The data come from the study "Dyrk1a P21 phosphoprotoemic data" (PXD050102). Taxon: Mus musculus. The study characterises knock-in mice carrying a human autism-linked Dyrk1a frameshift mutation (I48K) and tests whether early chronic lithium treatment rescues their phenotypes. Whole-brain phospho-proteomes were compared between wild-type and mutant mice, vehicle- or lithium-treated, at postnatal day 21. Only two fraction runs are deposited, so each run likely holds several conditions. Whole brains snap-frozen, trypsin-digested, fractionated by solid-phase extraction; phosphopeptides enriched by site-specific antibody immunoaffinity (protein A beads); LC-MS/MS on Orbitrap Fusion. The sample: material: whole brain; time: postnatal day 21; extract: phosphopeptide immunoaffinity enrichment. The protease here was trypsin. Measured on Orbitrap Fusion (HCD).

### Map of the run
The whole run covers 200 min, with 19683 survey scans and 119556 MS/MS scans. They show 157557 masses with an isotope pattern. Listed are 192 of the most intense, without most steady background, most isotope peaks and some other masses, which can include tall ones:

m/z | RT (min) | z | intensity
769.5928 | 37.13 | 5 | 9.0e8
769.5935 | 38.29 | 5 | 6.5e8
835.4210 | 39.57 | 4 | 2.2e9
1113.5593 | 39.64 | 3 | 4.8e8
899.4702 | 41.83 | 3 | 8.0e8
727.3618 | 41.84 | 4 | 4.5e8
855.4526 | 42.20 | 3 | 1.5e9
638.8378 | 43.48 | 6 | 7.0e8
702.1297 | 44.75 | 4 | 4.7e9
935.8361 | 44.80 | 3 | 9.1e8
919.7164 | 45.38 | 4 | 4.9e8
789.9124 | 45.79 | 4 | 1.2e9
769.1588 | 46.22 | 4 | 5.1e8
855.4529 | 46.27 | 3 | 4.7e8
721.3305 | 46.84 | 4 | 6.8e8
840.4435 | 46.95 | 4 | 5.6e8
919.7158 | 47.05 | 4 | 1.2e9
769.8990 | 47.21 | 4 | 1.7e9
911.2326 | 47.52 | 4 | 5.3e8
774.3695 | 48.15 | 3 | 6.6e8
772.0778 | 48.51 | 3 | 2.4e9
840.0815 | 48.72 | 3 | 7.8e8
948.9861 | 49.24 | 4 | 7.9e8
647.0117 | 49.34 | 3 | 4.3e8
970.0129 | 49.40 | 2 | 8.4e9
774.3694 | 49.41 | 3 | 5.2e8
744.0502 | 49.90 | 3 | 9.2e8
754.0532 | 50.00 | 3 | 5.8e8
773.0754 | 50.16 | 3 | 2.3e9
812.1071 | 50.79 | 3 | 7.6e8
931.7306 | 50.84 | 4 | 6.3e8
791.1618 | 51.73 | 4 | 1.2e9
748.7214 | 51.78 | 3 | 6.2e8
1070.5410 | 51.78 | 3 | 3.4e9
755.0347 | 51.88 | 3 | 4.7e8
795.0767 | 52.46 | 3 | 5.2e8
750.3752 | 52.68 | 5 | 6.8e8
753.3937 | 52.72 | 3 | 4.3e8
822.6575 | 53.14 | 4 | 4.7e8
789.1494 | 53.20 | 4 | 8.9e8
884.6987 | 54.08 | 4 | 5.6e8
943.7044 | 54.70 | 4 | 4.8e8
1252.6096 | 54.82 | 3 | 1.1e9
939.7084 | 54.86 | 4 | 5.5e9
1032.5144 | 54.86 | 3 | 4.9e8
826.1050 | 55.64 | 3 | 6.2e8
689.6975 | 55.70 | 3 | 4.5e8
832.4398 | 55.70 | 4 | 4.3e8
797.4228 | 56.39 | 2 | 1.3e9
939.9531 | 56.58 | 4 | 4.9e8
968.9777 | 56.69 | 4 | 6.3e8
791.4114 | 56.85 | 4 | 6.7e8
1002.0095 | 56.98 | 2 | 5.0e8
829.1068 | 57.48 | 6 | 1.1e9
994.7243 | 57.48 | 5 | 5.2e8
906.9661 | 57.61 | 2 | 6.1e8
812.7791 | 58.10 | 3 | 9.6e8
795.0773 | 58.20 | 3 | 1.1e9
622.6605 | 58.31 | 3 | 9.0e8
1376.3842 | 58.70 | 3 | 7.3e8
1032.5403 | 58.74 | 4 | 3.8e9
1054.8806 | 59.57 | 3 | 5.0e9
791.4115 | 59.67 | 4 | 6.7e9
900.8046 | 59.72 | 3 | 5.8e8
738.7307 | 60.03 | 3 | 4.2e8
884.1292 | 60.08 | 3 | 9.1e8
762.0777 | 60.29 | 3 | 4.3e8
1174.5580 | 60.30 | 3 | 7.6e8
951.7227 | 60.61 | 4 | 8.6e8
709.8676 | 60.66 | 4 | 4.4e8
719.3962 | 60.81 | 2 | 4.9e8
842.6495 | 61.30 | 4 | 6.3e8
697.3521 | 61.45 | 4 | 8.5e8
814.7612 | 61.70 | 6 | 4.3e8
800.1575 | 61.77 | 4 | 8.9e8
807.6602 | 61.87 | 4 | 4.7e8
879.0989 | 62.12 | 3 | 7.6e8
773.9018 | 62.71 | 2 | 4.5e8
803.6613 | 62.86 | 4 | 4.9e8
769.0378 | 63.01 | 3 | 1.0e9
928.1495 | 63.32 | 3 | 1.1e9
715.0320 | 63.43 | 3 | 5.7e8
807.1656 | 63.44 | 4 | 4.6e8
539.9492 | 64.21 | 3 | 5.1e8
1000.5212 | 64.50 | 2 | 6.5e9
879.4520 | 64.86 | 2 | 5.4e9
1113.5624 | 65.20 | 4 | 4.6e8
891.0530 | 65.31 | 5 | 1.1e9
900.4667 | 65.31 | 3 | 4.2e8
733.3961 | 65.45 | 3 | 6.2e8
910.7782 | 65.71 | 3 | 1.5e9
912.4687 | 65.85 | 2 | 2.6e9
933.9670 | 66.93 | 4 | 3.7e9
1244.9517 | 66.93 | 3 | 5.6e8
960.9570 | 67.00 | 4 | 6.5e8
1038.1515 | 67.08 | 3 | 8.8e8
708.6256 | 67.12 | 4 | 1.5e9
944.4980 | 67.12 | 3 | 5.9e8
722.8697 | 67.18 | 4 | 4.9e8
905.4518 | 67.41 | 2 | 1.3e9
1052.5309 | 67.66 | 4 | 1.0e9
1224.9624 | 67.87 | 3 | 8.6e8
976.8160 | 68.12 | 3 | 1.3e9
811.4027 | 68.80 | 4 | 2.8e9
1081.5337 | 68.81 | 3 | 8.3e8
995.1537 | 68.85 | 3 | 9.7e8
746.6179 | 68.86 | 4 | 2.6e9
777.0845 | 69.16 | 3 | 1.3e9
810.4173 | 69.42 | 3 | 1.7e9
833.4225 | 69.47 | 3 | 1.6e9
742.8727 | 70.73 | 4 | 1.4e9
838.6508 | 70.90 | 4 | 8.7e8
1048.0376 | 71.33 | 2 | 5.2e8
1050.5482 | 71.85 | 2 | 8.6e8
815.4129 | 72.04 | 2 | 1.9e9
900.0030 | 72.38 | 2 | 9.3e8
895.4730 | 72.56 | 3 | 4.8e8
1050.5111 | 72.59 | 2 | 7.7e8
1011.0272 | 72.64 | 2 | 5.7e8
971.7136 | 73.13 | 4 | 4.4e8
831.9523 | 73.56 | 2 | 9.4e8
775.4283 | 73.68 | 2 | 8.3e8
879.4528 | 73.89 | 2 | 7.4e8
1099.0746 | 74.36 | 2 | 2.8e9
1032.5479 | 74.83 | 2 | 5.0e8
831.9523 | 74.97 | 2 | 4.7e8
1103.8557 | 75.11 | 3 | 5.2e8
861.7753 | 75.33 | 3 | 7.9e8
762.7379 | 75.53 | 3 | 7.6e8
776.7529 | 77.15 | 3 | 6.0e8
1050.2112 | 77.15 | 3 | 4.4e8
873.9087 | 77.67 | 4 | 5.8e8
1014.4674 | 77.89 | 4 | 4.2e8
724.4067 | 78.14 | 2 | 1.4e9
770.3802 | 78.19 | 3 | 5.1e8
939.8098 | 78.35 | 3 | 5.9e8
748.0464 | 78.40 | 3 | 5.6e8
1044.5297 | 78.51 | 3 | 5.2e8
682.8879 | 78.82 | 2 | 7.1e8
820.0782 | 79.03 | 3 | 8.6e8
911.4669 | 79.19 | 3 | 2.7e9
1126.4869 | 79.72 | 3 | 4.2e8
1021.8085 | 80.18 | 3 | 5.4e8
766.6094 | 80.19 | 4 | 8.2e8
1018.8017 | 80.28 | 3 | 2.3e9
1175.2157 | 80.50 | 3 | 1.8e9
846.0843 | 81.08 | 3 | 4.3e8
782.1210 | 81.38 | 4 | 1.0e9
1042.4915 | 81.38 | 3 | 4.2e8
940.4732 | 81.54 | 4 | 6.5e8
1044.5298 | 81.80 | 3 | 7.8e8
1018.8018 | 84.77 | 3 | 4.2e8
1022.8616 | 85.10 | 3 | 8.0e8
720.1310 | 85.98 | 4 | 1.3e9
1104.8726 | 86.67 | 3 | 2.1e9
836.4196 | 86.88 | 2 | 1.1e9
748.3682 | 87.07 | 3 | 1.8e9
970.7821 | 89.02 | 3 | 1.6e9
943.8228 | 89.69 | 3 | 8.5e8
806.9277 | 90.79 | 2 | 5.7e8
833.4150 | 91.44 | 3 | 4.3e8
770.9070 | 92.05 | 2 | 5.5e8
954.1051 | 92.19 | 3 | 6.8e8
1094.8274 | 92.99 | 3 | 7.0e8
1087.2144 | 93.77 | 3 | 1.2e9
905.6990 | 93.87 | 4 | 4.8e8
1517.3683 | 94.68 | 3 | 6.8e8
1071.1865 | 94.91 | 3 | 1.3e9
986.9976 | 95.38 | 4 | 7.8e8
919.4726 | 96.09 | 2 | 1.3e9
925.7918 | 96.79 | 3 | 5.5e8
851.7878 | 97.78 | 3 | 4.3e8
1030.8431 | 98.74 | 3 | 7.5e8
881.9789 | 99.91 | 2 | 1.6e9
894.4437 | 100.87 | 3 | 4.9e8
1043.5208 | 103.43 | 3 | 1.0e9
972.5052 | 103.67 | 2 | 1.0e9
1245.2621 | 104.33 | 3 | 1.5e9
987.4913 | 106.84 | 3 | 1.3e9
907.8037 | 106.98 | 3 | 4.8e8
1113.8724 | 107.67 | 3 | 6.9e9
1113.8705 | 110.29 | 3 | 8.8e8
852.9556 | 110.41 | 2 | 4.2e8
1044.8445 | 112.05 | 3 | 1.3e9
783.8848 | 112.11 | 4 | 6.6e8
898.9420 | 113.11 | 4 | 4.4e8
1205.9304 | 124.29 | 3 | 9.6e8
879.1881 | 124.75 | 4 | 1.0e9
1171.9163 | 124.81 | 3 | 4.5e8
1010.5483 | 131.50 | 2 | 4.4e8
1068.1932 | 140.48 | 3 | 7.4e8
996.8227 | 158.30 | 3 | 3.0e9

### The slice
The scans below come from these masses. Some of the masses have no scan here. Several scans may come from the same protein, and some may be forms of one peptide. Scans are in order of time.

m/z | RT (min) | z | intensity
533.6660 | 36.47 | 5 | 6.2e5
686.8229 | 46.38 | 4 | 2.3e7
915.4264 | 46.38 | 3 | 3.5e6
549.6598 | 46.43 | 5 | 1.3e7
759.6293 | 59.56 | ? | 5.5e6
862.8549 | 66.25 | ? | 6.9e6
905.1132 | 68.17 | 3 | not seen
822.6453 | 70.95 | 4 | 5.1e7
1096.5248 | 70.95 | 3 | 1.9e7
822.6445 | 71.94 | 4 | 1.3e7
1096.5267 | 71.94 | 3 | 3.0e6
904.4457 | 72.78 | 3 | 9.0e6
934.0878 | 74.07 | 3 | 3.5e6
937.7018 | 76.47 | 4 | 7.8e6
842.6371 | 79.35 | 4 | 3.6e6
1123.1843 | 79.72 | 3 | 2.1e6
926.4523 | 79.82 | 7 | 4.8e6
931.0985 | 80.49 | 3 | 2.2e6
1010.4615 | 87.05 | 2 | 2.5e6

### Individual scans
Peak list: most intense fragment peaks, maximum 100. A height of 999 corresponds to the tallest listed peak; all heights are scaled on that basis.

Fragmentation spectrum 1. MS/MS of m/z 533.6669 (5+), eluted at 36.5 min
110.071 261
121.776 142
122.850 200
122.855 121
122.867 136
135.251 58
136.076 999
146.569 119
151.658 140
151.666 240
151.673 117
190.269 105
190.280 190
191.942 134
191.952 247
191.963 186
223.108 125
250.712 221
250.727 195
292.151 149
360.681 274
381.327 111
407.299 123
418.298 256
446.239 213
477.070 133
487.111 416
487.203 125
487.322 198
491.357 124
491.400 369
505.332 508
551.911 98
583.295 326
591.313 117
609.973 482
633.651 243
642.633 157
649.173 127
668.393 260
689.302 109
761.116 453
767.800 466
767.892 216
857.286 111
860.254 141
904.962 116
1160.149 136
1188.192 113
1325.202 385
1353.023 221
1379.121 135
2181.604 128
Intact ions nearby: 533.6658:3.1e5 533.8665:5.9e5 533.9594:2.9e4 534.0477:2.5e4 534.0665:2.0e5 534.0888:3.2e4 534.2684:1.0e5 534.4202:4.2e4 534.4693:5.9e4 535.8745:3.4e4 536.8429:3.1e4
Proposed peptide: [TMTpro]-LSYAGGRPPSY[Phospho]AGSPVHHAAER
Match probability: 55%
Other possibilities: [TMTpro]-LSYAGGRPPSYAGS[Phospho]PVHHAAER (confidence 25%); [TMTpro]-LSYAGGRPPS[Phospho]YAGSPVHHAAER (confidence 10%)
Ions assigned, assuming the first: 446.239 y4 | 583.295 y5 | 292.151 y5^2+ | 360.681 y6^2+ | 642.633 y18^3+ | 418.298 b1 | 505.332 b2 | 668.393 b3 | 487.322 b2-18 | 110.071 H immonium | 136.076 Y immonium

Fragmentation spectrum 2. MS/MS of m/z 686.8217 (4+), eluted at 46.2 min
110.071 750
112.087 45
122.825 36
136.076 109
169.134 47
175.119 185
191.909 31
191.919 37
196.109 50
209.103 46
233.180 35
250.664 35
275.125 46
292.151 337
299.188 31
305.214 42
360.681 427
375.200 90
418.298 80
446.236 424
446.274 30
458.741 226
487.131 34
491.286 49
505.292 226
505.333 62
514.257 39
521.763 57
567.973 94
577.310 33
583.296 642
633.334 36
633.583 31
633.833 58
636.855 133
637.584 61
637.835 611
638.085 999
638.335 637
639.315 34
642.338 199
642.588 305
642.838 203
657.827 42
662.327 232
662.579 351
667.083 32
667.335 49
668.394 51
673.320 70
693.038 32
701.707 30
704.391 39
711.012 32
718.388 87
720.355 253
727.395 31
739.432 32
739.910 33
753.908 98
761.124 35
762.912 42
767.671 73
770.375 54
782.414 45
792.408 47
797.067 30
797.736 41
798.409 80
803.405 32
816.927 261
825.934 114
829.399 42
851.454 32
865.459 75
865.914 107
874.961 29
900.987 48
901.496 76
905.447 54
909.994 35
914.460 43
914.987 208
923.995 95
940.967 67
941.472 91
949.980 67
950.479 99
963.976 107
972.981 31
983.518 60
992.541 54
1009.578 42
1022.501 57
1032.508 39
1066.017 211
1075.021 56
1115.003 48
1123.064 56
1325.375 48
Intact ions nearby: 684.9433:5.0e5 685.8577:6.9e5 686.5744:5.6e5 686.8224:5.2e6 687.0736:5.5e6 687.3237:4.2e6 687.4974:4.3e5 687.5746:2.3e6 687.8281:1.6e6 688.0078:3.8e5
Proposed peptide: [TMTpro]-LSYAGGRPPS[Phospho]YAGS[Phospho]PVHHAAER
Match probability: 98%
Ions assigned: 175.119 y1 | 375.200 y3 | 446.236 y4 | 583.296 y5 | 292.151 y5^2+ | 720.355 y6 | 360.681 y6^2+ | 458.741 y8^2+ | 418.298 b1 | 505.333 b2 | 668.394 b3 | 739.432 b4 | 1009.578 b7 | 505.292 b7^2+ | 521.763 y10-98^2+ | 1115.003 y21-98^2+ | 992.541 b7-17 | 636.855 b10-98^2+ | 718.388 b11-98^2+ | 753.908 b12-98^2+ | 782.414 b13-98^2+ | 865.914 b14-98^2+ | 963.976 b16-98^2+ | 1032.508 b17-98^2+ | 662.327 precursor-98^4+ | 209.103 int HA | 275.125 int HH | 110.071 H immonium | 112.087 R-17 immonium | 136.076 Y immonium | 305.214 intact tag | 662.579 precursor-98^4+ isotope

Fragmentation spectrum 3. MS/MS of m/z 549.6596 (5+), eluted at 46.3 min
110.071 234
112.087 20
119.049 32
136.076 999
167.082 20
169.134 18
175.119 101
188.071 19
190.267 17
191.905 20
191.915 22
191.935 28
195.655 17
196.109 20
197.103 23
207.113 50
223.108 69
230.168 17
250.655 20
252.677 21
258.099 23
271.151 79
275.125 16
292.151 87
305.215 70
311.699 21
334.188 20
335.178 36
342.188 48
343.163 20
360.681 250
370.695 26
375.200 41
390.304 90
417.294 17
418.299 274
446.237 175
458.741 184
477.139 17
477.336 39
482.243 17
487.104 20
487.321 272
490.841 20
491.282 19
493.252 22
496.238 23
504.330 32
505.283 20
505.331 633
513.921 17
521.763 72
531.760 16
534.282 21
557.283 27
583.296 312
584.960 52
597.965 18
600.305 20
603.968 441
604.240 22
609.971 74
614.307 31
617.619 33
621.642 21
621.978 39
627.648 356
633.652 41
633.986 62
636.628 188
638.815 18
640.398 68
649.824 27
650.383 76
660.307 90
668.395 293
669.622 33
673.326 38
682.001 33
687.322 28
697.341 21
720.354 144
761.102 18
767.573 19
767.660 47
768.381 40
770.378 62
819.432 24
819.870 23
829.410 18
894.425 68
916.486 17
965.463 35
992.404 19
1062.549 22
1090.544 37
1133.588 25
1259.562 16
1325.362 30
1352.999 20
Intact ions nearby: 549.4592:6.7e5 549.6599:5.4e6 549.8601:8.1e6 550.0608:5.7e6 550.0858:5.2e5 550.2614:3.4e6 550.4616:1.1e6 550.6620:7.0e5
The same neutral mass as scan 2, in a different charge state and at about the same time. Shared peaks include scan 2's y1, y3, y4, y5, y5^2+, y6, y6^2+ and y8^2+.
Proposed peptide: [TMTpro]-LSYAGGRPPS[Phospho]YAGS[Phospho]PVHHAAER
Match probability: 90%
Other possibilities: [TMTpro]-LSYAGGRPPSY[Phospho]AGS[Phospho]PVHHAAER (confidence 10%)
Ions assigned, assuming the first: 175.119 y1 | 375.200 y3 | 446.237 y4 | 583.296 y5 | 292.151 y5^2+ | 720.354 y6 | 360.681 y6^2+ | 458.741 y8^2+ | 418.299 b1 | 505.331 b2 | 668.395 b3 | 493.252 y9-98^2+ | 521.763 y10-98^2+ | 557.283 y11-98^2+ | 638.815 y12-98^2+ | 487.321 b2-18 | 650.383 b3-18 | 390.304 a1 | 477.336 a2 | 640.398 a3 | 271.151 int GGR | 275.125 int HH | 334.188 int PVH | 342.188 int AGGR | 110.071 H immonium | 112.087 R-17 immonium | 136.076 Y immonium | 305.215 intact tag

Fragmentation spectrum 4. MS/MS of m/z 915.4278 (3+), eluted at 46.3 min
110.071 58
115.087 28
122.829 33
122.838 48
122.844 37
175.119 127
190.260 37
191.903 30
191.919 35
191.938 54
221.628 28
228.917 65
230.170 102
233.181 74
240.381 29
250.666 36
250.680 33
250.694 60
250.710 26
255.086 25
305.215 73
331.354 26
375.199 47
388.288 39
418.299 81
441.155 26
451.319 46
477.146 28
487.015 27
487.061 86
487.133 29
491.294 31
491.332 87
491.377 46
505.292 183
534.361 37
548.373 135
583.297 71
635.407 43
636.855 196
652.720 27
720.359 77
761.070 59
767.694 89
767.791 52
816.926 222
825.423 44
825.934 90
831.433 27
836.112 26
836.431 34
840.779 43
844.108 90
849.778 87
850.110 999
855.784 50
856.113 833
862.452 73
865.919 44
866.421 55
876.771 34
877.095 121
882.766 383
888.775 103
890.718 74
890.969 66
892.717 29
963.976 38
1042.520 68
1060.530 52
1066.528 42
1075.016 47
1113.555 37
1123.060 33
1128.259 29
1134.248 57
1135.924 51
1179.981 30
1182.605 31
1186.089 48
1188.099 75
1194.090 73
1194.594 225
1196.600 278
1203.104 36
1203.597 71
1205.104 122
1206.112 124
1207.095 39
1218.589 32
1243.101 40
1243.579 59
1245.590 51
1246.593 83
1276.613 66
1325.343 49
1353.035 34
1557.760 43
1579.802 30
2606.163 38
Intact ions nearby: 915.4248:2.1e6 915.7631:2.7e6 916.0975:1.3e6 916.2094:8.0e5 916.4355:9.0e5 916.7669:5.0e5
The same neutral mass as scan 3, at another charge and at about the same time. Recurring here: scan 3's b1, y1, y3, y5 and y6.
Proposed peptide: [TMTpro]-LSYAGGRPPS[Phospho]YAGS[Phospho]PVHHAAER
Match probability: 55%
Other possibilities: [TMTpro]-LS[Phospho]YAGGRPPSYAGS[Phospho]PVHHAAER (confidence 30%)
Ions assigned, assuming the first: 175.119 y1 | 375.199 y3 | 583.297 y5 | 720.359 y6 | 418.299 b1 | 505.292 b7^2+ | 1042.520 y10-98 | 1113.555 y11-98 | 1276.613 y12-98 | 636.855 b10-98^2+ | 865.919 b14-98^2+ | 963.976 b16-98^2+ | 882.766 precursor-98^3+ | 110.071 H immonium | 305.215 intact tag | 866.421 b14-98^2+ isotope

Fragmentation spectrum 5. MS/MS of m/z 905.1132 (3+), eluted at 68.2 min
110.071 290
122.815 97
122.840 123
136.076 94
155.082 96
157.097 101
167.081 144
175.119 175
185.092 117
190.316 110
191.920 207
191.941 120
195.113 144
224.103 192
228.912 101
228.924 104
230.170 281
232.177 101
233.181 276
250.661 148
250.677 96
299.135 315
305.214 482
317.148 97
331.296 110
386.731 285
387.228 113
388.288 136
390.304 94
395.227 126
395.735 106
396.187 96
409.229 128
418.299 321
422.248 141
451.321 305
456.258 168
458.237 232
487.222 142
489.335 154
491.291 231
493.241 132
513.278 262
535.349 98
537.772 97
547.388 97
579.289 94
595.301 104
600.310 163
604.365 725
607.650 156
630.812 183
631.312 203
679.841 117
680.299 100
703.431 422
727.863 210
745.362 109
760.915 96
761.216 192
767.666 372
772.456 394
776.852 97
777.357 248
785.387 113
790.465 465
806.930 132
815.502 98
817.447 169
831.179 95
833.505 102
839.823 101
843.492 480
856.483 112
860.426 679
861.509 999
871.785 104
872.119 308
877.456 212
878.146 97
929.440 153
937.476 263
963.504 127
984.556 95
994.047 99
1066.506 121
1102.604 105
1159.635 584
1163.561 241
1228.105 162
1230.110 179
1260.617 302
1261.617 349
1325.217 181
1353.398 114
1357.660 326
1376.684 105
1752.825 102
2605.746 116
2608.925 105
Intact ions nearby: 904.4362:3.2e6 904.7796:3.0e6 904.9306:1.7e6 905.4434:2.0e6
Proposed peptide: [TMTpro]-LADVSAPSGGPPPPHS[Phospho]PYSGPPSR with an M+2 precursor
Match probability: 99%
Ions assigned: 175.119 y1 | 456.258 y4 | 513.278 y5 | 600.310 y6 | 860.426 y8 | 776.852 y14^2+ | 418.299 b1 | 489.335 b2 | 604.365 b3 | 703.431 b4 | 790.465 b5 | 861.509 b6 | 1102.604 b9 | 1159.635 b10 | 745.362 y7-18 | 929.440 y9-98 | 1066.506 y10-98 | 1163.561 y11-98 | 1260.617 y12-98 | 630.812 y12-98^2+ | 1357.660 y13-98 | 727.863 y14-98^2+ | 772.456 b5-18 | 843.492 b6-18 | 877.456 b16-98^2+ | 390.304 a1 | 833.505 a6 | 871.785 precursor-98^3+ | 155.082 int GP | 157.097 int PS-28 | 167.081 int PS-18 | 185.092 int PS | 195.113 int PP | 299.135 int PSGG | 396.187 int PSGGP | 493.241 int PSGGPP | 110.071 H immonium | 136.076 Y immonium | 305.214 intact tag | 631.312 y12-98^2+ isotope | 777.357 y14^2+ isotope | 872.119 precursor-98^3+ isotope | 1261.617 y12-98 isotope

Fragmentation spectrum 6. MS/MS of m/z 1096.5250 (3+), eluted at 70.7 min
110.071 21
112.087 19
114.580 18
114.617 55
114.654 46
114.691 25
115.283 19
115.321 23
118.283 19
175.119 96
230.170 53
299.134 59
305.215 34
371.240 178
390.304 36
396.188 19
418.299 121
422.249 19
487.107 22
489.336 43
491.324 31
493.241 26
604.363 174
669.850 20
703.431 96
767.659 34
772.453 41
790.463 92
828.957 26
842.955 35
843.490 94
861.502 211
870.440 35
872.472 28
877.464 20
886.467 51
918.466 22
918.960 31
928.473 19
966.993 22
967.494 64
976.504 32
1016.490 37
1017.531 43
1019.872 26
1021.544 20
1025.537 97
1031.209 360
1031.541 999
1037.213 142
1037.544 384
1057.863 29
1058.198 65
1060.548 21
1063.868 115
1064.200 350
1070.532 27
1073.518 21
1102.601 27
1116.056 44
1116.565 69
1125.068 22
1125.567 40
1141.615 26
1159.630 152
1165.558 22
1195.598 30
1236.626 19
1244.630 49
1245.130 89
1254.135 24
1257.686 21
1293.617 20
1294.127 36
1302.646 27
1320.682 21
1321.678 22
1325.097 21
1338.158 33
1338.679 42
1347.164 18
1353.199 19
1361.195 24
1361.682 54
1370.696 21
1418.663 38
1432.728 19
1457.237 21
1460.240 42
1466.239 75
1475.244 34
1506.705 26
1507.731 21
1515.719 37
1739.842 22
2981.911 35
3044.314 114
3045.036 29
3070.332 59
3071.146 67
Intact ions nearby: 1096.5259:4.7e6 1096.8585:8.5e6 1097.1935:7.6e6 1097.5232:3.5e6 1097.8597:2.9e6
Proposed peptide: [TMTpro]-LADVSAPSGGPPPPHS[Phospho]PYSGPPSRGS[Phospho]PVR
Match probability: 60%
Other possibilities: [TMTpro]-LADVSAPSGGPPPPHS[Phospho]PYSGPPS[Phospho]RGSPVR (confidence 15%); [TMTpro]-LADVSAPSGGPPPPHS[Phospho]PYS[Phospho]GPPSRGSPVR (confidence 10%)
Ions assigned, assuming the first: 175.119 y1 | 371.240 y3 | 418.299 b1 | 489.336 b2 | 604.363 b3 | 703.431 b4 | 790.463 b5 | 861.502 b6 | 1102.601 b9 | 1159.630 b10 | 842.955 b15^2+ | 1347.164 b24^2+ | 1418.663 y13-18 | 669.850 y13-98^2+ | 1293.617 y26-98^2+ | 772.453 b5-18 | 843.490 b6-18 | 1141.615 b10-18 | 877.464 b16-98^2+ | 1338.158 b24-18^2+ | 390.304 a1 | 1063.868 precursor-98^3+ | 299.134 int PSGG | 396.188 int PSGGP | 493.241 int PSGGPP | 110.071 H immonium | 112.087 R-17 immonium | 305.215 intact tag | 1064.200 precursor-98^3+ isotope | 1294.127 y26-98^2+ isotope

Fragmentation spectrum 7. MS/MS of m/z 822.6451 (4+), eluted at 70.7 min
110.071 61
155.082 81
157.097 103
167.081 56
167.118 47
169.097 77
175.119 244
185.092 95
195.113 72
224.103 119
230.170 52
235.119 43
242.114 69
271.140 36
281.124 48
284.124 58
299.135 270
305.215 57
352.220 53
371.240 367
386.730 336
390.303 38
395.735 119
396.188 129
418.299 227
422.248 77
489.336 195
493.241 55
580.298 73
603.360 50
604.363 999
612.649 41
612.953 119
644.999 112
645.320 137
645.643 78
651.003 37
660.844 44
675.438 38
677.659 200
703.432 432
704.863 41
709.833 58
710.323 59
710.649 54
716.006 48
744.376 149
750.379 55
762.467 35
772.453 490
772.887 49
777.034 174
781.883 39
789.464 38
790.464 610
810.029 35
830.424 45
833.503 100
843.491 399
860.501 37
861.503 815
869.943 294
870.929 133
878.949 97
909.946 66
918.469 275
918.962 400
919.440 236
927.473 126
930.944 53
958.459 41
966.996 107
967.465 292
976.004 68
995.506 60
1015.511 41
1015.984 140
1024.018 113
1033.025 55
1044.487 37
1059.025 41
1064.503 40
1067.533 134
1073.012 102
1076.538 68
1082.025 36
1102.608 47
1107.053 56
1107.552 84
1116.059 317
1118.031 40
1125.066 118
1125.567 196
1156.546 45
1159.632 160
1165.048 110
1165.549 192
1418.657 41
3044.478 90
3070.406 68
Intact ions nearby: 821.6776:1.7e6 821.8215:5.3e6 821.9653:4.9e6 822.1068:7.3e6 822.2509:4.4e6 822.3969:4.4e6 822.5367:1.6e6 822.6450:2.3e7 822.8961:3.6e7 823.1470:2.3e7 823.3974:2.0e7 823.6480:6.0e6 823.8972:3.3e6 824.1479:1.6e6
Proposed peptide: [TMTpro]-LADVSAPSGGPPPPHSPYSGPPS[Phospho]RGS[Phospho]PVR
Match probability: 40%
Other possibilities: [TMTpro]-LADVSAPSGGPPPPHSPY[Phospho]SGPPSRGS[Phospho]PVR (confidence 30%); [TMTpro]-LADVSAPSGGPPPPHSPYS[Phospho]GPPSRGS[Phospho]PVR (confidence 10%); [TMTpro]-LADVSAPSGGPPPPHSPY[Phospho]SGPPS[Phospho]RGSPVR (confidence 5%)
Ions assigned, assuming the first: 175.119 y1 | 371.240 y3 | 710.323 y19^3+ | 418.299 b1 | 489.336 b2 | 604.363 b3 | 703.432 b4 | 790.464 b5 | 861.503 b6 | 1102.608 b9 | 1159.632 b10 | 1418.657 y13-98 | 709.833 y13-98^2+ | 967.465 y18-98^2+ | 1015.984 y19-98^2+ | 1044.487 y20-98^2+ | 1073.012 y21-98^2+ | 1165.048 y23-98^2+ | 772.453 b5-18 | 843.491 b6-18 | 390.303 a1 | 675.438 a4 | 762.467 a5 | 833.503 a6 | 155.082 int GP | 157.097 int PS-28 | 167.081 int PS-18 | 167.118 int PP-28 | 169.097 int AP | 185.092 int PS | 195.113 int PP | 224.103 int PSG-18 | 235.119 int PH | 242.114 int PSG | 299.135 int PSGG | 396.188 int PSGGP | 493.241 int PSGGPP | 110.071 H immonium | 305.215 intact tag | 1165.549 y23-98^2+ isotope

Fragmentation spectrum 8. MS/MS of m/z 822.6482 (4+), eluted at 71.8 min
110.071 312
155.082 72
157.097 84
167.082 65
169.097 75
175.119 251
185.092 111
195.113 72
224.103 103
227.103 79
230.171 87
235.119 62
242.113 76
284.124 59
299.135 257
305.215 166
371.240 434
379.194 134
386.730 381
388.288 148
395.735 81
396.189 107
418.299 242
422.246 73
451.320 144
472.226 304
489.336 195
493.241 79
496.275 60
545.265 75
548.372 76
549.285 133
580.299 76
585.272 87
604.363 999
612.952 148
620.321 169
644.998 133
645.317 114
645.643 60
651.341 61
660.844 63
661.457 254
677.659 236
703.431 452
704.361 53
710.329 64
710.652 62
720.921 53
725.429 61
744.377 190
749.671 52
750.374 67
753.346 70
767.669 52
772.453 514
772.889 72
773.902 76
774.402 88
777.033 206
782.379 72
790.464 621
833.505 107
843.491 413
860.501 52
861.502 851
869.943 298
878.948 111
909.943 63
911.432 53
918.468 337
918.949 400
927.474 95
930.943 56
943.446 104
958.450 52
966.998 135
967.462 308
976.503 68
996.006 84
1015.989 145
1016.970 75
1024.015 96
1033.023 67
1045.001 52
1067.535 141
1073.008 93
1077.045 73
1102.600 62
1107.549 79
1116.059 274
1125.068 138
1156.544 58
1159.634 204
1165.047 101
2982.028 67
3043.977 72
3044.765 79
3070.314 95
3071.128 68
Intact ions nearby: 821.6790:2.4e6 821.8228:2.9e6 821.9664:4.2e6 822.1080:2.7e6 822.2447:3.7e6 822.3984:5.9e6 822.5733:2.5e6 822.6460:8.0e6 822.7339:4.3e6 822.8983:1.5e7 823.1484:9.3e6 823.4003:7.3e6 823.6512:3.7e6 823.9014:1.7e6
Proposed peptide: [TMTpro]-LADVSAPSGGPPPPHS[Phospho]PYSGPPSRGS[Phospho]PVR
Match probability: 45%
Other possibilities: [TMTpro]-LADVSAPSGGPPPPHSPYS[Phospho]GPPSRGS[Phospho]PVR (confidence 15%); [TMTpro]-LADVSAPSGGPPPPHS[Phospho]PYSGPPS[Phospho]RGSPVR (confidence 15%); [TMTpro]-LADVSAPSGGPPPPHSPY[Phospho]SGPPSRGS[Phospho]PVR (confidence 15%)
Ions assigned, assuming the first: 175.119 y1 | 371.240 y3 | 545.265 y10^2+ | 418.299 b1 | 489.336 b2 | 604.363 b3 | 703.431 b4 | 790.464 b5 | 861.502 b6 | 1102.600 b9 | 1159.634 b10 | 496.275 y10-98^2+ | 753.346 y14-98^2+ | 967.462 y18-98^2+ | 1015.989 y19-98^2+ | 1073.008 y21-98^2+ | 1165.047 y23-98^2+ | 772.453 b5-18 | 843.491 b6-18 | 833.505 a6 | 155.082 int GP | 157.097 int PS-28 | 167.082 int PS-18 | 169.097 int AP | 185.092 int PS | 195.113 int PP | 224.103 int PSG-18 | 235.119 int PH | 242.113 int PSG | 299.135 int PSGG | 396.189 int PSGGP | 493.241 int PSGGPP | 110.071 H immonium | 305.215 intact tag

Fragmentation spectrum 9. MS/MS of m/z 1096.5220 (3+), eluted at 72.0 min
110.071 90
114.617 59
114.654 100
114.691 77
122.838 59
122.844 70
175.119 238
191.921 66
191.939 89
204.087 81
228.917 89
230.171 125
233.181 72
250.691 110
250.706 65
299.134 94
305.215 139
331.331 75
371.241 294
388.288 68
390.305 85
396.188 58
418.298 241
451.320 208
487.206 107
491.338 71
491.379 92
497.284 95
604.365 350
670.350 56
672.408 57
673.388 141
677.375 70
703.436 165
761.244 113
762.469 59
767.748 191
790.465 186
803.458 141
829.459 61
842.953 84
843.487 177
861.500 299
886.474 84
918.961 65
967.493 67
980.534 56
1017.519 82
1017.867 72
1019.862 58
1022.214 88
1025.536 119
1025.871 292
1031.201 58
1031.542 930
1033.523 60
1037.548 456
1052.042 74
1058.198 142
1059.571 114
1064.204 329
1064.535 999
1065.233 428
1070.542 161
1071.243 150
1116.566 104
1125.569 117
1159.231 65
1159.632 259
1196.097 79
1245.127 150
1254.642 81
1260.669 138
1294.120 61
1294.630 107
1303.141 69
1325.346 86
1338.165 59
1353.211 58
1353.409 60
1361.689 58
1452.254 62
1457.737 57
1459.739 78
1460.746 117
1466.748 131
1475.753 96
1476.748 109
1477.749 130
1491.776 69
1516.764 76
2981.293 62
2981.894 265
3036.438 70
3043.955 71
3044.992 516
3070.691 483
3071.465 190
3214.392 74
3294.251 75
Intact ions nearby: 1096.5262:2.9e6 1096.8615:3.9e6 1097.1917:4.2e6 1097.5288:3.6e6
Proposed peptide: [TMTpro]-LADVSAPSGGPPPPHSPYSGPPS[Phospho]RGS[Phospho]PVR
Match probability: 35%
Other possibilities: [TMTpro]-LADVSAPSGGPPPPHSPYS[Phospho]GPPSRGS[Phospho]PVR (confidence 25%); [TMTpro]-LADVSAPSGGPPPPHSPY[Phospho]SGPPSRGS[Phospho]PVR (confidence 15%); [TMTpro]-LADVSAPSGGPPPPHS[Phospho]PYSGPPSRGS[Phospho]PVR (confidence 10%)
Ions assigned, assuming the first: 175.119 y1 | 371.241 y3 | 418.298 b1 | 604.365 b3 | 703.436 b4 | 790.465 b5 | 861.500 b6 | 1159.632 b10 | 842.953 b15^2+ | 886.474 b16^2+ | 497.284 y5-98 | 843.487 b6-18 | 1338.165 b24-18^2+ | 390.305 a1 | 762.469 a5 | 110.071 H immonium | 305.215 intact tag

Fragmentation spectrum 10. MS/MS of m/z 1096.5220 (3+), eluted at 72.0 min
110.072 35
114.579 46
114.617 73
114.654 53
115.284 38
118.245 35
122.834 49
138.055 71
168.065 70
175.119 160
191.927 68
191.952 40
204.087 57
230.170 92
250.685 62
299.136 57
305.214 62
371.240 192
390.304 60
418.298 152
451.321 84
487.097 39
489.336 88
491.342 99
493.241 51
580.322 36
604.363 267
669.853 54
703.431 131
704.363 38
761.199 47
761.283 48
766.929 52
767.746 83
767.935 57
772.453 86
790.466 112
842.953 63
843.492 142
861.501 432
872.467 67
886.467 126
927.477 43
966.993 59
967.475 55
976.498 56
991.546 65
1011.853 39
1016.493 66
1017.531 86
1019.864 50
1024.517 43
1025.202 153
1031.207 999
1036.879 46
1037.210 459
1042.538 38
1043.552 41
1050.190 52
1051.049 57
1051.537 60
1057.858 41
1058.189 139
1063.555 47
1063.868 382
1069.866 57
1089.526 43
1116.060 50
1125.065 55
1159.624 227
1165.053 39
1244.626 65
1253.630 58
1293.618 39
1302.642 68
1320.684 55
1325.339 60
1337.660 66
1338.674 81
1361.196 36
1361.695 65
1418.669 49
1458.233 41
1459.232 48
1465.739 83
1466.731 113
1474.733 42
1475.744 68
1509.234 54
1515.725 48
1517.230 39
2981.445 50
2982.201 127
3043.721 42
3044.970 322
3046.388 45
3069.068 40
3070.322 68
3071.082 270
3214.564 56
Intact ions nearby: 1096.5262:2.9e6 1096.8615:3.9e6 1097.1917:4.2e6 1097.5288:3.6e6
Proposed peptide: [TMTpro]-LADVSAPSGGPPPPHS[Phospho]PYSGPPSRGS[Phospho]PVR
Match probability: 35%
Other possibilities: [TMTpro]-LADVSAPSGGPPPPHSPYS[Phospho]GPPSRGS[Phospho]PVR (confidence 30%); [TMTpro]-LADVSAPSGGPPPPHS[Phospho]PYSGPPS[Phospho]RGSPVR (confidence 10%); [TMTpro]-LADVSAPSGGPPPPHSPYS[Phospho]GPPS[Phospho]RGSPVR (confidence 10%)
Ions assigned, assuming the first: 175.119 y1 | 371.240 y3 | 1089.526 y10 | 418.298 b1 | 489.336 b2 | 604.363 b3 | 703.431 b4 | 790.466 b5 | 861.501 b6 | 1159.624 b10 | 842.953 b15^2+ | 991.546 y10-98 | 1418.669 y13-18 | 669.853 y13-98^2+ | 1165.053 y23-98^2+ | 1293.618 y26-98^2+ | 772.453 b5-18 | 843.492 b6-18 | 390.304 a1 | 1063.868 precursor-98^3+ | 299.136 int PSGG | 493.241 int PSGGPP | 110.072 H immonium | 305.214 intact tag

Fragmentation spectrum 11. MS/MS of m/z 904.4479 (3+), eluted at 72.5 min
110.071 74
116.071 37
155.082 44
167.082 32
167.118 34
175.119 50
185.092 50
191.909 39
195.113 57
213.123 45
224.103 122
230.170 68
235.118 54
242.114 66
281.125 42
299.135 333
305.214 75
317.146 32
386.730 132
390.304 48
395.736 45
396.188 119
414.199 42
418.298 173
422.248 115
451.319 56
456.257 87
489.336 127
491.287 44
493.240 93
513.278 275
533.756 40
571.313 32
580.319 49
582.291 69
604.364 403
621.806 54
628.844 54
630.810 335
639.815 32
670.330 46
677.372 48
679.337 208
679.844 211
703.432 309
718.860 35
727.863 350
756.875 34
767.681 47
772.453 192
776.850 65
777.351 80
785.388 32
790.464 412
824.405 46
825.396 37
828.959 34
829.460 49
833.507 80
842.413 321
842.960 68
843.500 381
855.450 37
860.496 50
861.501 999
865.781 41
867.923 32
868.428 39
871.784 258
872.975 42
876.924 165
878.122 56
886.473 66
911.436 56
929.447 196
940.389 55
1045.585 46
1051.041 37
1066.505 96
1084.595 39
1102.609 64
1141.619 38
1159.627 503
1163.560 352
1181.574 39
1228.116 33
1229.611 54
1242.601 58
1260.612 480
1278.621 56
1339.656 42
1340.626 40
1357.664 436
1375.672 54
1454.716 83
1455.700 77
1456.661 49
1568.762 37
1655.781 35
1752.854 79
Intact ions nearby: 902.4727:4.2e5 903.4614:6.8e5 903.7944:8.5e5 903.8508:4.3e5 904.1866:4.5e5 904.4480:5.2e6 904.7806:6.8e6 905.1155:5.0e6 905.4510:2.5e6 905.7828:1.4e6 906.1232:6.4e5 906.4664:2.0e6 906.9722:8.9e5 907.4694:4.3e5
Proposed peptide: [TMTpro]-LADVSAPSGGPPPPHSPYS[Phospho]GPPSR
Match probability: 99%
Ions assigned: 175.119 y1 | 456.257 y4 | 513.278 y5 | 940.389 y8 | 776.850 y14^2+ | 418.298 b1 | 489.336 b2 | 604.364 b3 | 703.432 b4 | 790.464 b5 | 861.501 b6 | 1045.585 b8 | 1102.609 b9 | 1159.627 b10 | 842.960 b15^2+ | 886.473 b16^2+ | 842.413 y8-98 | 929.447 y9-98 | 1066.505 y10-98 | 533.756 y10-98^2+ | 1163.560 y11-98 | 1260.612 y12-98 | 630.810 y12-98^2+ | 1357.664 y13-98 | 679.337 y13-98^2+ | 1454.716 y14-98 | 727.863 y14-98^2+ | 1568.762 y16-98 | 1655.781 y17-98 | 1752.854 y18-98 | 876.924 y18-98^2+ | 772.453 b5-18 | 1084.595 b9-18 | 1141.619 b10-18 | 1051.041 b19-98^2+ | 390.304 a1 | 833.507 a6 | 871.784 precursor-98^3+ | 155.082 int GP | 167.082 int PS-18 | 167.118 int PP-28 | 185.092 int PS | 195.113 int PP | 224.103 int PSG-18 | 235.118 int PH | 242.114 int PSG | 299.135 int PSGG | 396.188 int PSGGP | 493.240 int PSGGPP | 110.071 H immonium | 305.214 intact tag | 679.844 y13-98^2+ isotope | 777.351 y14^2+ isotope

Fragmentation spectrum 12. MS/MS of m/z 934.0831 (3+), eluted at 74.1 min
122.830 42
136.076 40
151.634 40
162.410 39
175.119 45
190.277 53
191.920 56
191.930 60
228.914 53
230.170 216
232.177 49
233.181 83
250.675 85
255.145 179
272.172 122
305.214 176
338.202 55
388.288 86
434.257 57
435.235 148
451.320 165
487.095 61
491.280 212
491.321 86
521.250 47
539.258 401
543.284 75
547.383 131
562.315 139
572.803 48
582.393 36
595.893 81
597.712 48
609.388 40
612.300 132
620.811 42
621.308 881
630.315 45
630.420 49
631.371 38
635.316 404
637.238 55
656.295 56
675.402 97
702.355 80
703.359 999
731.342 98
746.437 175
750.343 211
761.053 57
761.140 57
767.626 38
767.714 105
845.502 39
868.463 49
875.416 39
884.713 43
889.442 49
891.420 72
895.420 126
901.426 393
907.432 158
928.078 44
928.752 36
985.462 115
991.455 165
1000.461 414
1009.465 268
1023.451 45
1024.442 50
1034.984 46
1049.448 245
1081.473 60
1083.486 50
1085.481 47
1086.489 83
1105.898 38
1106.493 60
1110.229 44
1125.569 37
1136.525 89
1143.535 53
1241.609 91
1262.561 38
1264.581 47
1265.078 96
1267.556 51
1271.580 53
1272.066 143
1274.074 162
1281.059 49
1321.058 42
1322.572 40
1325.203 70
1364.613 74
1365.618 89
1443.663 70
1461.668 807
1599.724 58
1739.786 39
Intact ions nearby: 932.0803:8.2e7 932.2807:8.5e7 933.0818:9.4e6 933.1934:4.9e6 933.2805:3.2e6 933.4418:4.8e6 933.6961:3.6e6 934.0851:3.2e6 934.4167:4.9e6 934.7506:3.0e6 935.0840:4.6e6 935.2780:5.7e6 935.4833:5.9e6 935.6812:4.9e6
Proposed peptide: [TMTpro]-GEPDPERSS[Phospho]PPMLSADDAEYPR
Match probability: 90%
Other possibilities: [TMTpro]-GEPDPERS[Phospho]SPPMLSADDAEYPR (confidence 10%)
Ions assigned, assuming the first: 175.119 y1 | 272.172 y2 | 435.235 y3 | 635.316 y5 | 750.343 y6 | 1023.451 y9 | 1136.525 y10 | 1267.556 y11 | 1364.613 y12 | 1461.668 y13 | 731.342 y13^2+ | 1049.448 y18^2+ | 491.280 b2 | 703.359 b4 | 543.284 b7^2+ | 1083.486 b17^2+ | 255.145 y2-17 | 1443.663 y13-18 | 1000.461 y18-98^2+ | 1106.493 y20-98^2+ | 1241.609 b9-98 | 1322.572 b9-17 | 621.308 b9-98^2+ | 1264.581 b21-98^2+ | 901.426 precursor-98^3+ | 928.078 precursor-18^3+ | 637.238 int PERSS[Phospho] | 136.076 Y immonium | 305.214 intact tag | 1265.078 b21-98^2+ isotope | 1365.618 y12 isotope

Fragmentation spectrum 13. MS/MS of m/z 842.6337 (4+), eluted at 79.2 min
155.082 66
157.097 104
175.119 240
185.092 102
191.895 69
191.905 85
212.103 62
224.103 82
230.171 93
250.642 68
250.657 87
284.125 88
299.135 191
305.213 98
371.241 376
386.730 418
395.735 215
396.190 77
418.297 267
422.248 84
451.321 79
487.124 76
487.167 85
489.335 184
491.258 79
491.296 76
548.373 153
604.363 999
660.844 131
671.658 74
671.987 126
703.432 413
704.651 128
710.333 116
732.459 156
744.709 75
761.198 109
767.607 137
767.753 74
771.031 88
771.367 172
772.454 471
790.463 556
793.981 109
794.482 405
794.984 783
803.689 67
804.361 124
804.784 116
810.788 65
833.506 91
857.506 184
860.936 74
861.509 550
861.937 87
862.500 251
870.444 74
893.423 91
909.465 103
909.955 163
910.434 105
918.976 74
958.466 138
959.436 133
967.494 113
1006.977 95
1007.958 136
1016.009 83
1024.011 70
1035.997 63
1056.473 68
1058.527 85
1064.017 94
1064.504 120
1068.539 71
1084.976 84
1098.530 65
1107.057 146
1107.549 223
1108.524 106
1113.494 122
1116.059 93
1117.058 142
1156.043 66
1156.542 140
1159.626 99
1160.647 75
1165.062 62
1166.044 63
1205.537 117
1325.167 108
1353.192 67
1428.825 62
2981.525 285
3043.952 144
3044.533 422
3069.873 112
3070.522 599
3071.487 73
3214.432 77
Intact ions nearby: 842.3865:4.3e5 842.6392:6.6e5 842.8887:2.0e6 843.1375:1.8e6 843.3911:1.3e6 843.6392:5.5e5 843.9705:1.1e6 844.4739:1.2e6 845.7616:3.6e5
Proposed peptide: [TMTpro]-LADVSAPSGGPPPPHS[Phospho]PYSGPPS[Phospho]RGS[Phospho]PVR
Match probability: 20%
Other possibilities: [TMTpro]-LADVSAPSGGPPPPHS[Phospho]PYS[Phospho]GPPSRGS[Phospho]PVR (confidence 15%); [TMTpro]-LADVSAPSGGPPPPHS[Phospho]PY[Phospho]SGPPSRGS[Phospho]PVR (confidence 15%); [TMTpro]-LADVSAPSGGPPPPHSPY[Phospho]SGPPS[Phospho]RGS[Phospho]PVR (confidence 5%)
Ions assigned, assuming the first: 175.119 y1 | 371.241 y3 | 418.297 b1 | 489.335 b2 | 604.363 b3 | 703.432 b4 | 790.463 b5 | 861.509 b6 | 1159.626 b10 | 772.454 b5-18 | 833.506 a6 | 212.103 int GGP | 299.135 int PSGG | 396.190 int PSGGP | 305.213 intact tag

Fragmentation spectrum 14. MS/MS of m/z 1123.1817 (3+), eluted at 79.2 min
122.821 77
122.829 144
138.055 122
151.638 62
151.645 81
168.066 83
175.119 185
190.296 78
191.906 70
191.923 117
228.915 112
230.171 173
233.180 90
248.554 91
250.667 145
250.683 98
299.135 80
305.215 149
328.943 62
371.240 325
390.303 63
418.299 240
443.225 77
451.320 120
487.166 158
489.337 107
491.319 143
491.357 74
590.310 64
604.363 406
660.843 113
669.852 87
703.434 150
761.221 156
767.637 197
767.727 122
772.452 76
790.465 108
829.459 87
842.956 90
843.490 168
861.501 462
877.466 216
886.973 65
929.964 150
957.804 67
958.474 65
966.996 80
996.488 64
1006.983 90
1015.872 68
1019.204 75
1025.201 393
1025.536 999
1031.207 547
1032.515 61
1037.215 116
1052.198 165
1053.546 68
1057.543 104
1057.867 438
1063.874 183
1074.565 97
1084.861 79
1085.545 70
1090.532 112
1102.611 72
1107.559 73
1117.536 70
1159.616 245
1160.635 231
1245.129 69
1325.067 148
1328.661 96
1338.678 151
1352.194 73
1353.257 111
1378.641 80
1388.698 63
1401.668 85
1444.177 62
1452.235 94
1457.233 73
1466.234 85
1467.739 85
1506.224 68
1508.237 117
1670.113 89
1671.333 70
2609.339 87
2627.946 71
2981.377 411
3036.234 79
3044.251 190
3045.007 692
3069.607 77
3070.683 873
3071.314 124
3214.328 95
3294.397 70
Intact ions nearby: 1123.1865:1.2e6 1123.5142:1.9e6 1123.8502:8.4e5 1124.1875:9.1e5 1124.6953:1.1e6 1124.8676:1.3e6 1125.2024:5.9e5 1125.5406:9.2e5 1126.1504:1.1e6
Proposed peptide: [TMTpro]-LADVSAPSGGPPPPHS[Phospho]PYS[Phospho]GPPSRGS[Phospho]PVR
Match probability: 30%
Other possibilities: [TMTpro]-LADVSAPSGGPPPPHS[Phospho]PYSGPPS[Phospho]RGS[Phospho]PVR (confidence 25%); [TMTpro]-LADVSAPSGGPPPPHS[Phospho]PYS[Phospho]GPPS[Phospho]RGSPVR (confidence 10%); [TMTpro]-LADVSAPSGGPPPPHS[Phospho]PY[Phospho]SGPPSRGS[Phospho]PVR (confidence 10%)
Ions assigned, assuming the first: 175.119 y1 | 371.240 y3 | 418.299 b1 | 489.337 b2 | 604.363 b3 | 703.434 b4 | 790.465 b5 | 861.501 b6 | 1102.611 b9 | 842.956 b15^2+ | 772.452 b5-18 | 843.490 b6-18 | 877.466 b16-98^2+ | 1378.641 b24-17^2+ | 390.303 a1 | 1090.532 precursor-98^3+ | 299.135 int PSGG | 305.215 intact tag

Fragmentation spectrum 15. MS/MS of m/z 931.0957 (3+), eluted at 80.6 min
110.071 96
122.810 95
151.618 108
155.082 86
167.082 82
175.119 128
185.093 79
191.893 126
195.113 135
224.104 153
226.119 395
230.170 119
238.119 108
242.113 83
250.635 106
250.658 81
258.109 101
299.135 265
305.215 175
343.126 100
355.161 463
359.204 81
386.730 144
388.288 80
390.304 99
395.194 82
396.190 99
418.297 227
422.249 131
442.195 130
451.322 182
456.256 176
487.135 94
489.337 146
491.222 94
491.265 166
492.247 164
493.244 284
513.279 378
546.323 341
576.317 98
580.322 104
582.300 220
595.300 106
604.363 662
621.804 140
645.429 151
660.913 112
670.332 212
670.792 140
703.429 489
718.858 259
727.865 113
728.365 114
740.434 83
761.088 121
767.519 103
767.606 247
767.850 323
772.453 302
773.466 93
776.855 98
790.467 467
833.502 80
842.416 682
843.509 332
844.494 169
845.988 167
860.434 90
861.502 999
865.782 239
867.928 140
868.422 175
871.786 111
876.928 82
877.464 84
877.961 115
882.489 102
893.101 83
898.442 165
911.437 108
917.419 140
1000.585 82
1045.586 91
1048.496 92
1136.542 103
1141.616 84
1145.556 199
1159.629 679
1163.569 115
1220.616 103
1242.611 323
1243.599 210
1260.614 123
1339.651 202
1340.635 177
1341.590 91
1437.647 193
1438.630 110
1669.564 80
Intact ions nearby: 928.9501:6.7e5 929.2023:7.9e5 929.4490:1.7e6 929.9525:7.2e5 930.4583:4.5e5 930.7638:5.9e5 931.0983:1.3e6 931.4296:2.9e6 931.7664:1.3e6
Against scan 11, the neutral mass is about 79.94 Da heavier. The peaks in common include that scan's b4, b5, b6, b8, b10, y1, y4 and y5.
Proposed peptide: [TMTpro]-LADVSAPSGGPPPPHS[Phospho]PYS[Phospho]GPPSR
Match probability: 99%
Ions assigned: 175.119 y1 | 359.204 y3 | 456.256 y4 | 513.279 y5 | 418.297 b1 | 489.337 b2 | 604.363 b3 | 703.429 b4 | 790.467 b5 | 861.502 b6 | 1045.586 b8 | 1159.629 b10 | 582.300 y6-98 | 842.416 y8-98 | 670.792 y12-98^2+ | 767.850 y14-98^2+ | 772.453 b5-18 | 1141.616 b10-18 | 877.464 b16-98^2+ | 390.304 a1 | 833.502 a6 | 898.442 precursor-98^3+ | 224.104 int PSG-18 | 242.113 int PSG | 299.135 int PSGG | 396.190 int PSGGP | 493.244 int PSGGPP | 110.071 H immonium | 305.215 intact tag | 877.961 b16-98^2+ isotope

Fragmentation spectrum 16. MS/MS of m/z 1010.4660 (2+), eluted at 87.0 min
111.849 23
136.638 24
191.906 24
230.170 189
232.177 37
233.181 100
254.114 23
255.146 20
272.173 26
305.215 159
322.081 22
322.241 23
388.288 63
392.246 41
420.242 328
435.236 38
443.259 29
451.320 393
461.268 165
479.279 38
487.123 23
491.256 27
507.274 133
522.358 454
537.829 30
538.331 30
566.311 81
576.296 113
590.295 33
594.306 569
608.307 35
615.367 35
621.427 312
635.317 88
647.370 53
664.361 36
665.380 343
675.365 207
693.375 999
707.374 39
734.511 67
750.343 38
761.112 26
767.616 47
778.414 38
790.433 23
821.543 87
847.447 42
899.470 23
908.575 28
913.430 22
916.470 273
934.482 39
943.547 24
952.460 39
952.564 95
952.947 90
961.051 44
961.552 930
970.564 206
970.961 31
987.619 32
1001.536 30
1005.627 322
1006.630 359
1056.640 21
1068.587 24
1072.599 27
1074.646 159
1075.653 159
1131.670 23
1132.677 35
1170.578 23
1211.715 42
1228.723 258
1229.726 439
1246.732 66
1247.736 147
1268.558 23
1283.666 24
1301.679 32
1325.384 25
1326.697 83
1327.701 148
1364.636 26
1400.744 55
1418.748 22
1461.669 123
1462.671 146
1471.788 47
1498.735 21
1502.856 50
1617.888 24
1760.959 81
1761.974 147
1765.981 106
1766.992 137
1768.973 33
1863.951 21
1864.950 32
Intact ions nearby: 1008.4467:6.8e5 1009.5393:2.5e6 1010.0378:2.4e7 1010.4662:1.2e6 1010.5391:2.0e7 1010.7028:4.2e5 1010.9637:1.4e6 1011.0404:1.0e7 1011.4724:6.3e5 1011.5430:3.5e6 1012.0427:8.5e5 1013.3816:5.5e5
Against scan 12, this peptide measures about 780.31 Da lighter. Shared peaks include that scan's y2, y3, y5, y6 and y13.
Proposed peptide: [TMTpro]-SS[Phospho]PPMLSADDAEYPR
Match probability: 80%
Other possibilities: [TMTpro]-SSPPMLS[Phospho]ADDAEYPR (confidence 10%)
Ions assigned, assuming the first: 272.173 y2 | 435.236 y3 | 635.317 y5 | 750.343 y6 | 1461.669 y13 | 392.246 b1 | 255.146 y2-17 | 461.268 b2-98 | 305.215 intact tag | 1462.671 y13 isotope

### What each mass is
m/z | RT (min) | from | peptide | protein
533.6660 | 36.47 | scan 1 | [TMTpro]-LSYAGGRPPSY[Phospho]AGSPVHHAAER (site uncertain) | Srcin1
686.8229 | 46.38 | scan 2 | [TMTpro]-LSYAGGRPPS[Phospho]YAGS[Phospho]PVHHAAER | Srcin1
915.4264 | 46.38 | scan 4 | [TMTpro]-LSYAGGRPPS[Phospho]YAGS[Phospho]PVHHAAER (site uncertain) | Srcin1
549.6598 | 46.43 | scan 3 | [TMTpro]-LSYAGGRPPS[Phospho]YAGS[Phospho]PVHHAAER (site uncertain) | Srcin1
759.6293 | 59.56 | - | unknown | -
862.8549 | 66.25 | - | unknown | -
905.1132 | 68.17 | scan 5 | [TMTpro]-LADVSAPSGGPPPPHS[Phospho]PYSGPPSR with an M+2 precursor | Srcin1
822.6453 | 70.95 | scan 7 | [TMTpro]-LADVSAPSGGPPPPHSPYSGPPS[Phospho]RGS[Phospho]PVR (site uncertain) | Srcin1
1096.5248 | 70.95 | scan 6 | [TMTpro]-LADVSAPSGGPPPPHS[Phospho]PYSGPPSRGS[Phospho]PVR (site uncertain) | Srcin1
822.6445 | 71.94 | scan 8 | [TMTpro]-LADVSAPSGGPPPPHS[Phospho]PYSGPPSRGS[Phospho]PVR (site uncertain) | Srcin1
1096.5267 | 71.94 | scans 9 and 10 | [TMTpro]-LADVSAPSGGPPPPHS[Phospho]PYSGPPSRGS[Phospho]PVR (site uncertain) | Srcin1
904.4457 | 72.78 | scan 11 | [TMTpro]-LADVSAPSGGPPPPHSPYS[Phospho]GPPSR | Srcin1
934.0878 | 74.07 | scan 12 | [TMTpro]-GEPDPERSS[Phospho]PPMLSADDAEYPR (site uncertain) | Srcin1
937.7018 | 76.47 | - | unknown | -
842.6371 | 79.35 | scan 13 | [TMTpro]-LADVSAPSGGPPPPHS[Phospho]PYSGPPS[Phospho]RGS[Phospho]PVR (only a guess) | Srcin1, if the peptide is right
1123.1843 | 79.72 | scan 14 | [TMTpro]-LADVSAPSGGPPPPHS[Phospho]PYS[Phospho]GPPSRGS[Phospho]PVR (only a guess) | Srcin1, if the peptide is right
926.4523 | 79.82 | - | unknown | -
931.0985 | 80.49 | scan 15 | [TMTpro]-LADVSAPSGGPPPPHS[Phospho]PYS[Phospho]GPPSR | Srcin1
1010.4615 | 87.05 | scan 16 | [TMTpro]-SS[Phospho]PPMLSADDAEYPR (site uncertain) | Srcin1

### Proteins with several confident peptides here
- Scans 1, 2, 3, 4, 5, 6, 7, 8, 9, 10, 11, 12, 15 and 16: 5 peptides of SRC kinase signaling inhibitor 1 (Srcin1, Q9QWI6). These scans cover residues 39-60, 398-419 and 544-572 of its 1250 residues. Scans 13 and 14 may belong here too.